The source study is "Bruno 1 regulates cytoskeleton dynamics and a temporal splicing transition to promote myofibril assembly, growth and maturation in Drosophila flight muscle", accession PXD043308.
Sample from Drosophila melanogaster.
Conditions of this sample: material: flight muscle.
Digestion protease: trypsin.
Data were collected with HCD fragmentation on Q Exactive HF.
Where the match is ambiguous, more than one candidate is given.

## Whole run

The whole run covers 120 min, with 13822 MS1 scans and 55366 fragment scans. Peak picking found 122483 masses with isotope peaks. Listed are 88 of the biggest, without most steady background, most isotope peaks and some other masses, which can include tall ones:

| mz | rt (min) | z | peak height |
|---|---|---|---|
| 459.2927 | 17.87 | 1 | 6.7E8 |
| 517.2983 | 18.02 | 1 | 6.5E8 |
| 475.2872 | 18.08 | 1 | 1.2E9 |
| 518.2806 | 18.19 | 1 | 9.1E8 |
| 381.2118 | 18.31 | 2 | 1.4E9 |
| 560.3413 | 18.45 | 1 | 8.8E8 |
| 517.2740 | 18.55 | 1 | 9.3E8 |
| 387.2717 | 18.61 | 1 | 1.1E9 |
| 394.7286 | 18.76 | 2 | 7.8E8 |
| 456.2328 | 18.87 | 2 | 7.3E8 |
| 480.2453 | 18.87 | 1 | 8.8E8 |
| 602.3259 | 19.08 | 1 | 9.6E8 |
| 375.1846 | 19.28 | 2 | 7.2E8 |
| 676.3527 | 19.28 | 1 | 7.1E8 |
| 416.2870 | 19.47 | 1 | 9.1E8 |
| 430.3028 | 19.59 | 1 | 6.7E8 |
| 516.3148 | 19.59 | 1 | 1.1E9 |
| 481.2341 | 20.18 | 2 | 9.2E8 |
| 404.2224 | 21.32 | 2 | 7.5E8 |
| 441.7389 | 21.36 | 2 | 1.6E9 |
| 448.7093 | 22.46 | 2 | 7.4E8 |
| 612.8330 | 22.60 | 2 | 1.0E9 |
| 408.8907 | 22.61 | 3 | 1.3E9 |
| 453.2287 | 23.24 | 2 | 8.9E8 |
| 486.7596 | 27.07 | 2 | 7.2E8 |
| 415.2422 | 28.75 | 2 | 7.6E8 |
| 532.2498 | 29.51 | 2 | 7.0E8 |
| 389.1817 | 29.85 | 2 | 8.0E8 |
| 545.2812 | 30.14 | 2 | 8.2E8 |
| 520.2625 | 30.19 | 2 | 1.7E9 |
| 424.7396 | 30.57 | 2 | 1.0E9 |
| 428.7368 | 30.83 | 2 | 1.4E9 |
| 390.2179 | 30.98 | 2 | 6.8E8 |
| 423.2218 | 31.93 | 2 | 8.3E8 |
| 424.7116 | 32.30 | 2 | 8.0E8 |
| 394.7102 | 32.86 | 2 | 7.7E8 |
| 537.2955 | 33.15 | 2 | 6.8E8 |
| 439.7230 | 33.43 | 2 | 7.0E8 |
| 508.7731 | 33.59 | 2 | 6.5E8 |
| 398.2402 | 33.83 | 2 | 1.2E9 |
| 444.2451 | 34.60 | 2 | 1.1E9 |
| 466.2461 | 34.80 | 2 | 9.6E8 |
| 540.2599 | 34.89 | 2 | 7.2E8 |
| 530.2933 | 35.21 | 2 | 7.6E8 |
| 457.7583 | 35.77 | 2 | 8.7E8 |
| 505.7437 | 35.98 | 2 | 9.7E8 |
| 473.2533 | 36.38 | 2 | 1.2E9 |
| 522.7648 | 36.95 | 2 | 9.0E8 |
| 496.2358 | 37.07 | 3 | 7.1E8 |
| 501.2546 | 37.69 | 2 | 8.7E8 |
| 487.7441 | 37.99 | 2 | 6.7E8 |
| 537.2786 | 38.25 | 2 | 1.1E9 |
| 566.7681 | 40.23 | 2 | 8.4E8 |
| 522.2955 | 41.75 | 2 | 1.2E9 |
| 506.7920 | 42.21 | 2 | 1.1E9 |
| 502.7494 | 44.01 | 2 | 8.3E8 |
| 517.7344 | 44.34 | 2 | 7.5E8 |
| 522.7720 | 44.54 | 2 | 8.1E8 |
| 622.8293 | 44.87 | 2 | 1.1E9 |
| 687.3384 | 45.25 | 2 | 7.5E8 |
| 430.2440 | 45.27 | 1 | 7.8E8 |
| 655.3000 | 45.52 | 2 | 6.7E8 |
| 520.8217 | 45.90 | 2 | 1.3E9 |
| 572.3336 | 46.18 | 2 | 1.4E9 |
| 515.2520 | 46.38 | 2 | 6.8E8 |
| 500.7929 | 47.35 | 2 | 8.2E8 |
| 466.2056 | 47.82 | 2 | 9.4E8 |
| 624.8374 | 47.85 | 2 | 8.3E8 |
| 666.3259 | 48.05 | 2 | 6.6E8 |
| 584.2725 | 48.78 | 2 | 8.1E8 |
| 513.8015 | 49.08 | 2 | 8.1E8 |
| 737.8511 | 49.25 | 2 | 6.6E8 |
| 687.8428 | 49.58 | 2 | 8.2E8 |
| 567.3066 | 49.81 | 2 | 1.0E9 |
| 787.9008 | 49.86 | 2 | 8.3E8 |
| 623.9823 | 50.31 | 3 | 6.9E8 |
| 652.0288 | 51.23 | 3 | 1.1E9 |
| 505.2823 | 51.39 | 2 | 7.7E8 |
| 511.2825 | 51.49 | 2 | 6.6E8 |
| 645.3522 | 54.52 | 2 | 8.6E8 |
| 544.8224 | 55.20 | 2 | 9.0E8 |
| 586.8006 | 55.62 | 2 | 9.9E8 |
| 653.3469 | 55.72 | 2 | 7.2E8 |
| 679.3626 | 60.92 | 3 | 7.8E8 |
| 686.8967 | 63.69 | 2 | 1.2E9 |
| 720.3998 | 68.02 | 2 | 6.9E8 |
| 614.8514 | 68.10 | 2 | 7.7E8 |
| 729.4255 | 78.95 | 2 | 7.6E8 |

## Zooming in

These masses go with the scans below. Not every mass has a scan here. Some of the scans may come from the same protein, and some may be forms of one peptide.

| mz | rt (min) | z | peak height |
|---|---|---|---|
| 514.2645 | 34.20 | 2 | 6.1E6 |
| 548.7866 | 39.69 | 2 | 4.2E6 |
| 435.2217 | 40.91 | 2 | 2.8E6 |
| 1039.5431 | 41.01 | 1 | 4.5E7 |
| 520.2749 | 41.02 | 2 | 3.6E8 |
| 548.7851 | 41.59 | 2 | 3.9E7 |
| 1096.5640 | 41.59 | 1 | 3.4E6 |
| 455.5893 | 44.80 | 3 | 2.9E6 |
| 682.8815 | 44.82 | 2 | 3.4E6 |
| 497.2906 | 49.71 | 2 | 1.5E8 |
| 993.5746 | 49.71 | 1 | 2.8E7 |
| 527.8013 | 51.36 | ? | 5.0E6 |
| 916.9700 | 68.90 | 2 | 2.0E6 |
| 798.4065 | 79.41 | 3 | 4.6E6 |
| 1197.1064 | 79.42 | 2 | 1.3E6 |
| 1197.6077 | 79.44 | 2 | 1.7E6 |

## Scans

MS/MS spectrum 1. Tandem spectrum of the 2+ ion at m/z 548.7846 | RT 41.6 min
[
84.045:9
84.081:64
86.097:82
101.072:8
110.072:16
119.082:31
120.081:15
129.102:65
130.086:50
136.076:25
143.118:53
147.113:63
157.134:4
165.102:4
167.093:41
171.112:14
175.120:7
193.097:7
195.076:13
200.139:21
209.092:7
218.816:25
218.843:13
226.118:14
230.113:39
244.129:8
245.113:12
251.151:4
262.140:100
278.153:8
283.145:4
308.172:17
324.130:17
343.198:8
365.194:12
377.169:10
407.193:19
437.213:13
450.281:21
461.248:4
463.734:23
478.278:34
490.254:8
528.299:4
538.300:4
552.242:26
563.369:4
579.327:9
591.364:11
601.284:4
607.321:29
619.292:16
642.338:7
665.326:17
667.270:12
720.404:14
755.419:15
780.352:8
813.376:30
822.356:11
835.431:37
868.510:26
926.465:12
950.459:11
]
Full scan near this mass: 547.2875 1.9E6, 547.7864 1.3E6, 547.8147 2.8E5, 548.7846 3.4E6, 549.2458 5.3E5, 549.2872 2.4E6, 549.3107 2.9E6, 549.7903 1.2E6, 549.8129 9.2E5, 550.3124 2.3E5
Interpretation: GILH[+57.0215]ELDDK
Confidence in the match: 90%
Explained peaks: 84.045 (imm. E-H2O), 84.081 (imm. K-NH3), 86.097 (imm. L/I), 110.072 (imm. H), 129.102 (y1-H2O), 130.086 (y1-NH3), 143.118 (a2), 147.113 (y1), 171.112 (b2), 244.129 (y2-H2O), 245.113 (y2-NH3), 262.140 (y2), 308.172 (int(LH[+57.0215])), 324.130 (int(H[+57.0215]E)), 377.169 (y3), 407.193 (y6^2), 437.213 (int(LH[+57.0215]E)), 450.281 (a4), 463.734 (y7^2), 478.278 (b4), 490.254 (y4), 552.242 (int(H[+57.0215]ELD)), 579.327 (a5), 601.284 (y5-H2O), 607.321 (b5), 619.292 (y5), 720.404 (b6), 813.376 (y6), 835.431 (b7), 926.465 (y7), 950.459 (b8)

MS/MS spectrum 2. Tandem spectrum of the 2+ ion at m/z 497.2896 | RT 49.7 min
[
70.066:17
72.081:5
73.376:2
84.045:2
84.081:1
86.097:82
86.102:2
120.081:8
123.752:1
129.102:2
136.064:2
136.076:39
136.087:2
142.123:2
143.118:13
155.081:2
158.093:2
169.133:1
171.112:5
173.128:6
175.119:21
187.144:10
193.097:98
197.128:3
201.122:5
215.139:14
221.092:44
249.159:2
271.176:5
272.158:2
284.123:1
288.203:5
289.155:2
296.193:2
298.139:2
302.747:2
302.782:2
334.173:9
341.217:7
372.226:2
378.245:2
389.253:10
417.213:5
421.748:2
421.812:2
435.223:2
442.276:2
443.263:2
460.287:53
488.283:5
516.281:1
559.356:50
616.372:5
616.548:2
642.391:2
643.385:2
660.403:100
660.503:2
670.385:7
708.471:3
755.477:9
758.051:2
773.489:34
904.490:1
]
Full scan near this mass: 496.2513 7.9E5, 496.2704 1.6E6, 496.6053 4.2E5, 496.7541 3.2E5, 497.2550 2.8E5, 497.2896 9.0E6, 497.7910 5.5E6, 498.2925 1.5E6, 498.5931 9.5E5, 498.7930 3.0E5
Interpretation: GYLTVATLR
Confidence in the match: 99%
Explained peaks: 72.081 (imm. V), 86.097 (imm. L/I), 136.076 (imm. Y), 143.118 (int(VA-CO)), 158.093 (y1-NH3), 171.112 (int(VA)), 173.128 (int(TV-CO)), 175.119 (y1), 187.144 (int(LT-CO)), 193.097 (a2), 197.128 (int(LT-H2O)), 201.122 (int(TV)), 215.139 (int(LT)), 221.092 (b2), 271.176 (y2-NH3), 272.158 (int(TVA)), 288.203 (y2), 334.173 (b3), 372.226 (y3-NH3), 378.245 (y7-H2O^2), 389.253 (y3), 417.213 (b4-H2O), 435.223 (b4), 442.276 (y4-H2O), 443.263 (y4-NH3), 460.287 (y4), 488.283 (precursor-H2O^2), 516.281 (b5-H2O), 559.356 (y5), 642.391 (y6-H2O), 660.403 (y6), 755.477 (y7-H2O), 773.489 (y7)

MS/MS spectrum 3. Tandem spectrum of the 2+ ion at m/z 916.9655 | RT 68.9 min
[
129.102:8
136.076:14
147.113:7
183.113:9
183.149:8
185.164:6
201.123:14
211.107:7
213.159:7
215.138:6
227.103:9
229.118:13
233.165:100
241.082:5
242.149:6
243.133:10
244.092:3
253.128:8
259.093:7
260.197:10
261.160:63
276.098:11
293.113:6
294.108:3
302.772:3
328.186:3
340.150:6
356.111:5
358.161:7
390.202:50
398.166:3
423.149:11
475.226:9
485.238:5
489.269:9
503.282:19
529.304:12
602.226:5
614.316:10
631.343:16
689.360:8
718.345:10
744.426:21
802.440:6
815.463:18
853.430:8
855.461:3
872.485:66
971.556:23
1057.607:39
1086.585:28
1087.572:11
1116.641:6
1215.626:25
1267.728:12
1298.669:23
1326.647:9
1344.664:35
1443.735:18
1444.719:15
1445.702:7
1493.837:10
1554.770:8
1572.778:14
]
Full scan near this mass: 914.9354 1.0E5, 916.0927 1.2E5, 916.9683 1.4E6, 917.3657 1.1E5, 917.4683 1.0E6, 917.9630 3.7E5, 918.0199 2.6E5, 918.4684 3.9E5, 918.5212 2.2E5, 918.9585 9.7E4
Interpretation: FIEVEEDVGALQNELK
Confidence in the match: 99%
Explained peaks: 129.102 (y1-H2O), 147.113 (y1), 201.123 (int(EV-CO)), 211.107 (int(EV-H2O)), 215.138 (int(IE-CO)), 229.118 (int(EV)), 233.165 (a2), 241.082 (int(EE-H2O)), 242.149 (int(LQ)), 243.133 (int(IE)), 244.092 (int(NE)), 259.093 (int(EE)), 260.197 (y2), 261.160 (b2), 340.150 (int(EVE-H2O)), 358.161 (int(EVE)), 390.202 (b3), 485.238 (int(LQNE)), 489.269 (b4), 503.282 (y4), 614.316 (y5-NH3), 631.343 (y5), 744.426 (y6), 815.463 (y7), 855.461 (y8-NH3), 872.485 (y8), 971.556 (y9), 1086.585 (y10), 1215.626 (y11), 1326.647 (y12-H2O), 1344.664 (y12), 1443.735 (y13), 1554.770 (y14-H2O), 1572.778 (y14)

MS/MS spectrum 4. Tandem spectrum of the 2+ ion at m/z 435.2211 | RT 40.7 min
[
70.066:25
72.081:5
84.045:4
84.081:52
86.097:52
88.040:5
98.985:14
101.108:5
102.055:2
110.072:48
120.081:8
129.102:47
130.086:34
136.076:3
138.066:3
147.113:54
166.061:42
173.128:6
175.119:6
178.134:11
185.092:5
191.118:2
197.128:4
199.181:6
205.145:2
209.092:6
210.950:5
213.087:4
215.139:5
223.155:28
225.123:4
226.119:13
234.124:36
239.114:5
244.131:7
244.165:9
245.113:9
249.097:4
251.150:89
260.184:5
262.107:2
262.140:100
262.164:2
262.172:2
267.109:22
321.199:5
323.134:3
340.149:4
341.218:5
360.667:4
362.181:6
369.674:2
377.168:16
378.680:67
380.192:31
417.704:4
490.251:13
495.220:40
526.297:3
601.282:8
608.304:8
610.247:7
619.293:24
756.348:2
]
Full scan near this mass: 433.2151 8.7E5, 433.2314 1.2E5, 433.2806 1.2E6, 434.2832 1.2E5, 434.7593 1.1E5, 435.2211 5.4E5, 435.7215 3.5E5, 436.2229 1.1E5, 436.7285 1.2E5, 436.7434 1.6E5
Compared with scan 1, the neutral mass is about 227.13 Da lighter. The peaks in common include scan 1's y1, y2, y3, y4 and y5. Shifted by that mass: that scan's b4 to 251.150 (b2 here), b5 to 380.192 (b3 here), b7 to 608.304 (b5 here).
Interpretation: LHELDDK
Confidence in the match: 99%
Explained peaks: 84.045 (imm. E-H2O), 84.081 (imm. K-NH3), 86.097 (imm. L/I), 88.040 (imm. D), 101.108 (imm. K), 102.055 (imm. E), 110.072 (imm. H), 129.102 (y1-H2O), 130.086 (y1-NH3), 147.113 (y1), 223.155 (a2), 239.114 (int(HE-CO)), 244.131 (y2-H2O), 245.113 (y2-NH3), 249.097 (int(HE-H2O)), 251.150 (b2), 262.140 (y2), 267.109 (int(HE)), 362.181 (b3-H2O), 369.674 (y6-H2O^2), 377.168 (y3), 378.680 (y6^2), 380.192 (b3), 490.251 (y4), 495.220 (int(HELD)), 601.282 (y5-H2O), 608.304 (b5), 619.293 (y5), 756.348 (y6)

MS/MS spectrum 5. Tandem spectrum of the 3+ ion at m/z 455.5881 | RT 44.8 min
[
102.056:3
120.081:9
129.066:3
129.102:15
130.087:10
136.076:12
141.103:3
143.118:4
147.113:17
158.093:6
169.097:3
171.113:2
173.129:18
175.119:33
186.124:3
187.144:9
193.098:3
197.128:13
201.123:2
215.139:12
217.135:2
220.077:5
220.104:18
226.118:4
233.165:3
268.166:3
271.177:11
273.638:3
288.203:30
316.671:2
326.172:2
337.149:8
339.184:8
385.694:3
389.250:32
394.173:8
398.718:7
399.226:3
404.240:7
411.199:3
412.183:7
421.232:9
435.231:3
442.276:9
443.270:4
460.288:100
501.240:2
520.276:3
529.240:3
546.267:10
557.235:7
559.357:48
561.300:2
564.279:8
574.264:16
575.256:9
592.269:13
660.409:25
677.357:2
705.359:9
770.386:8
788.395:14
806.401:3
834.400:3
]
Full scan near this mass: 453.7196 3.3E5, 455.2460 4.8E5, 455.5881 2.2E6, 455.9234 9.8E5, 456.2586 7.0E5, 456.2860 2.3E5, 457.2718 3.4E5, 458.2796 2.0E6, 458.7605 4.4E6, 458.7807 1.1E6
Interpretation: EGK[+57.0215]GYLTVATLR
Confidence in the match: 40%
Close rivals: [+57.0215]-EGKGYLTVATLR, probability 30%
The site of the modification is ambiguous.
Explained peaks, assuming the first: 102.056 (a1), 136.076 (imm. Y), 143.118 (int(VA-CO)), 158.093 (y1-NH3), 171.113 (int(VA)), 173.129 (int(TV-CO)), 175.119 (y1), 186.124 (y3-H2O^2), 187.144 (int(LT-CO)), 197.128 (int(LT-H2O)), 201.123 (int(TV)), 215.139 (int(LT)), 271.177 (y2-NH3), 288.203 (y2), 389.250 (y3), 411.199 (b4-H2O), 412.183 (b4-NH3), 442.276 (y4-H2O), 460.288 (y4), 559.357 (y5), 564.279 (a5), 574.264 (b5-H2O), 592.269 (b5), 660.409 (y6), 705.359 (b6), 788.395 (b7-H2O), 806.401 (b7)

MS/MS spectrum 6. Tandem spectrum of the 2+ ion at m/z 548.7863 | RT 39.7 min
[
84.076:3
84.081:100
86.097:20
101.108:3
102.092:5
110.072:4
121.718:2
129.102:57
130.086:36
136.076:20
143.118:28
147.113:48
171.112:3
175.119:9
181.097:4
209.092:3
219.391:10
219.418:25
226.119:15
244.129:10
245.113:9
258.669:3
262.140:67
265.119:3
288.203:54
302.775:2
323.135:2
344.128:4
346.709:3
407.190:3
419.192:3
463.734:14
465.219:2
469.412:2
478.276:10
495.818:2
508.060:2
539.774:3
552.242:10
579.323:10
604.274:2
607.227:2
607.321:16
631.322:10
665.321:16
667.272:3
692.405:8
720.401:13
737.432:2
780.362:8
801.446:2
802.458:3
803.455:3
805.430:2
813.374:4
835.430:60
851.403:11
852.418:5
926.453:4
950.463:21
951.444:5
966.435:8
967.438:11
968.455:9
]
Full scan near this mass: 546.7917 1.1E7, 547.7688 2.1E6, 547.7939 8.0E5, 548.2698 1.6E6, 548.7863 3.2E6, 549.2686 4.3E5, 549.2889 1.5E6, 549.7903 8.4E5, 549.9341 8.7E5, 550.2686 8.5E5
The same precursor as scan 1, but 2 min earlier. The peaks in common include scan 1's b7, b8, y1, y2, y6, y6^2, y7 and y7^2.
Interpretation: GILH[+57.0215]ELDDK
Confidence in the match: 75%
Explained peaks: 84.081 (imm. K-NH3), 86.097 (imm. L/I), 101.108 (imm. K), 110.072 (imm. H), 129.102 (y1-H2O), 130.086 (y1-NH3), 143.118 (a2), 147.113 (y1), 171.112 (b2), 244.129 (y2-H2O), 245.113 (y2-NH3), 262.140 (y2), 407.190 (y6^2), 463.734 (y7^2), 478.276 (b4), 539.774 (precursor-H2O^2), 552.242 (int(H[+57.0215]ELD)), 579.323 (a5), 607.321 (b5), 692.405 (a6), 720.401 (b6), 813.374 (y6), 835.430 (b7), 926.453 (y7), 950.463 (b8)

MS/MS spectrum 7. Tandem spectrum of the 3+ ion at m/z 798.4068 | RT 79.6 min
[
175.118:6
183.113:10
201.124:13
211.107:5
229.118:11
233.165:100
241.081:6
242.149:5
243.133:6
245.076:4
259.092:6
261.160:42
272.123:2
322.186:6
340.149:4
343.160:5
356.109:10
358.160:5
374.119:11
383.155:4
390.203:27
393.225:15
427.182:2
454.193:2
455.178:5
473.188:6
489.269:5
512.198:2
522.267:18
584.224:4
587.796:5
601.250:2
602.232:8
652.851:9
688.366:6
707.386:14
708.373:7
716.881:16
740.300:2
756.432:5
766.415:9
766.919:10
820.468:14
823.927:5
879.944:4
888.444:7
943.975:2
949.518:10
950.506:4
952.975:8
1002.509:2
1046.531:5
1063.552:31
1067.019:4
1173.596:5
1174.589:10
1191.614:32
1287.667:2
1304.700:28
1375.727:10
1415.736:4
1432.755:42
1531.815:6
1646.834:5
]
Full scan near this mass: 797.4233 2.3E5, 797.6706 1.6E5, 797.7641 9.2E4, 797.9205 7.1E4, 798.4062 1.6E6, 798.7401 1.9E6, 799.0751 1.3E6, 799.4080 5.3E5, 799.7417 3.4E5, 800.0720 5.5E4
Relative to scan 3, the neutral mass is about 560.28 Da heavier. The peaks in common include that scan's b2, b3 and b4. Moved by the same mass: that scan's y1 to 707.386 (y5 here), y2 to 820.468 (y6 here), y4 to 1063.552 (y8 here), y5 to 1191.614 (y9 here), y6 to 1304.700 (y10 here).
Interpretation: FIEVEEDVGALQNELK[+57.0215]EAFR
Confidence in the match: 90%
Explained peaks: 175.118 (y1), 201.124 (int(EV-CO)), 211.107 (int(EV-H2O)), 229.118 (int(EV)), 233.165 (a2), 241.081 (int(EE-H2O)), 242.149 (int(LQ)), 243.133 (int(IE)), 245.076 (int(ED)), 259.092 (int(EE)), 261.160 (b2), 272.123 (int(DVG)), 322.186 (y2), 340.149 (int(EVE-H2O)), 343.160 (int(DVGA)), 356.109 (int(EED-H2O)), 358.160 (int(EVE)), 374.119 (int(EED)), 390.203 (b3), 393.225 (y3), 473.188 (int(VEED)), 489.269 (b4), 522.267 (y4), 587.796 (y9-NH3^2), 652.851 (y10^2), 688.366 (y11^2), 707.386 (y5), 708.373 (y12-NH3^2), 716.881 (y12^2), 766.415 (y13^2), 766.919 (y13^2 isotope), 820.468 (y6), 823.927 (y14^2), 879.944 (y15-NH3^2), 888.444 (y15^2), 943.975 (y16-H2O^2), 949.518 (y7), 952.975 (y16^2), 1002.509 (y17^2), 1046.531 (y8-NH3), 1063.552 (y8), 1067.019 (y18^2), 1173.596 (y9-H2O), 1174.589 (y9-NH3), 1191.614 (y9), 1287.667 (y10-NH3), 1304.700 (y10), 1375.727 (y11), 1415.736 (y12-NH3), 1432.755 (y12), 1531.815 (y13), 1646.834 (y14)

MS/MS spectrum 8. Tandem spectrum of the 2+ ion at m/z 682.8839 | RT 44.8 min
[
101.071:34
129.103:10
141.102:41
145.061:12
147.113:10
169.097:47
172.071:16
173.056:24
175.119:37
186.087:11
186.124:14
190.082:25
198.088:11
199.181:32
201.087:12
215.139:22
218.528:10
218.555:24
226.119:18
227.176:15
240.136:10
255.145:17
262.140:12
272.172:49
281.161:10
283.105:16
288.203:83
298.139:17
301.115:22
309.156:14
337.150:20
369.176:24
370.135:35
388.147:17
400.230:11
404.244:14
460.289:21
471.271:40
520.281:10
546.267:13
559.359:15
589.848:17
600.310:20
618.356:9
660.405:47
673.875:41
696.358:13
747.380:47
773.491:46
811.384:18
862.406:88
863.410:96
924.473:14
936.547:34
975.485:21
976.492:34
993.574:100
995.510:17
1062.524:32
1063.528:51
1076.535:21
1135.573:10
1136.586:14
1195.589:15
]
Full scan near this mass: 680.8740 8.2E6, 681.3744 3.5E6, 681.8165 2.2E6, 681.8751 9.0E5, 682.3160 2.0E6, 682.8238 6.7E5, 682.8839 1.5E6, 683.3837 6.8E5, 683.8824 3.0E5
Against scan 2, this peptide measures about 371.19 Da heavier. Recurring here: scan 2's y1, y2, y4, y5, y6 and y7.
Interpretation: EGK[+57.0215]GYLTVATLR
Confidence in the match: 70%
Explained peaks: 175.119 (y1), 288.203 (y2), 460.289 (y4), 559.359 (y5), 589.848 (y10^2), 618.356 (y11^2), 660.405 (y6), 673.875 (precursor-H2O^2), 773.491 (y7), 936.547 (y8), 993.574 (y9)

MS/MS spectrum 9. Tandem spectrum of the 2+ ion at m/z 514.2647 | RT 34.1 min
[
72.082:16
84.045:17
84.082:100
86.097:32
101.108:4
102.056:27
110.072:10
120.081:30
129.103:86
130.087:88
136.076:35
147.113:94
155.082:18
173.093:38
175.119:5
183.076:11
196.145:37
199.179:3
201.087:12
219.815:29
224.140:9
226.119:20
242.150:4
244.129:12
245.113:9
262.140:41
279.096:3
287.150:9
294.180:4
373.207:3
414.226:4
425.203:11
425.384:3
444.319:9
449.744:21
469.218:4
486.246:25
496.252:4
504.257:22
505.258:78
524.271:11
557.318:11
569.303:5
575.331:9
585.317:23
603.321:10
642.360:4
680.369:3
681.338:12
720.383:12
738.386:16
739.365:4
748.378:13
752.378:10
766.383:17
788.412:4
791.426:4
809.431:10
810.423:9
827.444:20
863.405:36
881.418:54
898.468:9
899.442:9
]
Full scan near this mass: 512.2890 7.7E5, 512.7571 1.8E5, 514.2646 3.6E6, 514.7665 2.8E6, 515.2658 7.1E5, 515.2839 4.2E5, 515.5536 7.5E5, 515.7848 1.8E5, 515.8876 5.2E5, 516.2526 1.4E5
Interpretation: EAFRVYDK
Confidence in the match: 99%
Explained peaks: 72.082 (imm. V), 84.045 (imm. E-H2O), 84.082 (imm. K-NH3), 101.108 (imm. K), 102.056 (a1), 120.081 (imm. F), 129.103 (y1-H2O), 130.087 (y1-NH3), 136.076 (imm. Y), 147.113 (y1), 173.093 (a2), 183.076 (b2-H2O), 201.087 (b2), 244.129 (y2-H2O), 245.113 (y2-NH3), 262.140 (y2), 279.096 (int(YD)), 414.226 (y6^2), 425.203 (y3), 449.744 (y7^2), 486.246 (b4-H2O), 504.257 (b4), 505.258 (precursor-H2O^2), 524.271 (y4), 575.331 (a5), 585.317 (b5-H2O), 603.321 (b5), 680.369 (y5), 748.378 (b6-H2O), 766.383 (b6), 809.431 (y6-H2O), 810.423 (y6-NH3), 827.444 (y6), 863.405 (b7-H2O), 881.418 (b7), 898.468 (y7)

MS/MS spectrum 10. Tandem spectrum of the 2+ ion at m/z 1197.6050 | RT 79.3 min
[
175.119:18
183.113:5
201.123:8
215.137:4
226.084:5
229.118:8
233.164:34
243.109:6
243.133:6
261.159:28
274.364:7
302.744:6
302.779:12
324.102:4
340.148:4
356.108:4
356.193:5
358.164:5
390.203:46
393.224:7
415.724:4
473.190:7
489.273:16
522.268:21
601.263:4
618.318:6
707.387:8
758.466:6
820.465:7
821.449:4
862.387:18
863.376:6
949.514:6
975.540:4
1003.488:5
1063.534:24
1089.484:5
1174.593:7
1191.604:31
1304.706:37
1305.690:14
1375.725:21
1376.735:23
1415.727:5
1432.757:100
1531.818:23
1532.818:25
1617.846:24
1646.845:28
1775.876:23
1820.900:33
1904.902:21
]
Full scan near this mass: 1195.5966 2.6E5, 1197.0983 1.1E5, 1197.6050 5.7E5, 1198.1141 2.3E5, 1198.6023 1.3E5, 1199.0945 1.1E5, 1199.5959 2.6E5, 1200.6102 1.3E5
Interpretation: FIEVEEDVGALQNELK[+58.0055]EAFR
Confidence in the match: 40%
Explained peaks: 175.119 (y1), 233.164 (a2), 261.159 (b2), 356.193 (int(LQN)), 358.164 (int(EVE)), 390.203 (b3), 393.224 (y3), 473.190 (int(VEED)), 489.273 (b4), 522.268 (y4), 618.318 (b5), 821.449 (y6), 862.387 (b7), 1174.593 (y9-H2O), 1305.690 (y10), 1376.735 (y11), 1415.727 (y12-H2O), 1532.818 (y13)

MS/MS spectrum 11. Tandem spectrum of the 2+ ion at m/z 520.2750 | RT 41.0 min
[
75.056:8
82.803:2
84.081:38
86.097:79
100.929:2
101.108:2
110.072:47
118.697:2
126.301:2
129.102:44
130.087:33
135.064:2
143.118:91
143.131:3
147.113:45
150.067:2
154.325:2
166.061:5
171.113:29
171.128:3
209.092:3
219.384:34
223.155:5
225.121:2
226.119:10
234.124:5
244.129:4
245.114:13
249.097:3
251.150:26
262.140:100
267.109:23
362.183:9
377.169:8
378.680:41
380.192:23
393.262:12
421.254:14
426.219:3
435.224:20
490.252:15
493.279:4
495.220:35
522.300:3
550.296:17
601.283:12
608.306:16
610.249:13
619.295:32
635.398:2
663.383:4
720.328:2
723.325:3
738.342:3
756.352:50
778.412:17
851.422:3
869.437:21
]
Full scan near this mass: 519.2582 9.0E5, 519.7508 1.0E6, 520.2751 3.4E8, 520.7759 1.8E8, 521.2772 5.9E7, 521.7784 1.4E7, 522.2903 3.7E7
Against scan 1, this peptide measures about 57.02 Da lighter. Recurring here: scan 1's b2, y1, y2, y3, y4 and y5. Moved by the same mass: that scan's b4 to 421.254, b5 to 550.296, b6 to 663.383, b7 to 778.412, y6 to 756.352.
Interpretation: GILHELDDK
Confidence in the match: 99%
Explained peaks: 84.081 (imm. K-NH3), 86.097 (imm. L/I), 101.108 (imm. K), 110.072 (imm. H), 129.102 (y1-H2O), 130.087 (y1-NH3), 143.118 (a2), 147.113 (y1), 171.113 (b2), 223.155 (int(LH-CO)), 244.129 (y2-H2O), 245.114 (y2-NH3), 249.097 (int(HE-H2O)), 251.150 (int(LH)), 262.140 (y2), 267.109 (int(HE)), 362.183 (int(LHE-H2O)), 377.169 (y3), 378.680 (y6^2), 380.192 (int(LHE)), 393.262 (a4), 421.254 (b4), 426.219 (y7-H2O^2), 435.224 (y7^2), 490.252 (y4), 493.279 (int(ILHE)), 495.220 (int(HELD)), 522.300 (a5), 550.296 (b5), 601.283 (y5-H2O), 619.295 (y5), 663.383 (b6), 738.342 (y6-H2O), 756.352 (y6), 778.412 (b7), 851.422 (y7-H2O), 869.437 (y7)

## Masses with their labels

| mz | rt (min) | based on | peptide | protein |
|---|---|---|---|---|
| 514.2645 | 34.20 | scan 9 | EAFRVYDK | TpnC4 |
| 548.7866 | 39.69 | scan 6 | GILH[+57.0215]ELDDK (uncertain) | TpnC4, if the peptide is right |
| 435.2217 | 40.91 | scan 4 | LHELDDK | TpnC4 |
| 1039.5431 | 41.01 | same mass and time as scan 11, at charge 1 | GILHELDDK | TpnC4 |
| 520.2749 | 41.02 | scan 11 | GILHELDDK | TpnC4 |
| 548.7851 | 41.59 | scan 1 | GILH[+57.0215]ELDDK | TpnC4 |
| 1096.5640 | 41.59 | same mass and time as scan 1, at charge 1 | GILH[+57.0215]ELDDK | TpnC4 |
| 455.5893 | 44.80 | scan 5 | EGK[+57.0215]GYLTVATLR (only a guess) | TpnC4, if the peptide is right |
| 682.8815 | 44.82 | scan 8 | EGK[+57.0215]GYLTVATLR (uncertain) | TpnC4, if the peptide is right |
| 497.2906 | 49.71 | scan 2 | GYLTVATLR | TpnC4 |
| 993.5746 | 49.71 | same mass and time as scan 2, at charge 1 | GYLTVATLR | TpnC4 |
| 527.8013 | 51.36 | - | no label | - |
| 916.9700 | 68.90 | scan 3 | FIEVEEDVGALQNELK | TpnC4 |
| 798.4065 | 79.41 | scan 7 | FIEVEEDVGALQNELK[+57.0215]EAFR | TpnC4 |
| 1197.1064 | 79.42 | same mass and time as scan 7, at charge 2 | FIEVEEDVGALQNELK[+57.0215]EAFR | TpnC4 |
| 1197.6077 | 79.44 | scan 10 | FIEVEEDVGALQNELK[+58.0055]EAFR (only a guess) | TpnC4, if the peptide is right |

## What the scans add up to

- Scans 1, 2, 3, 4, 7, 9 and 11: 6 peptides of RH03361p (TpnC4, Q8SZM6). These scans cover residues 77-100 and 104-121 of its 153 residues. Scans 5, 6, 8 and 10 may belong here too.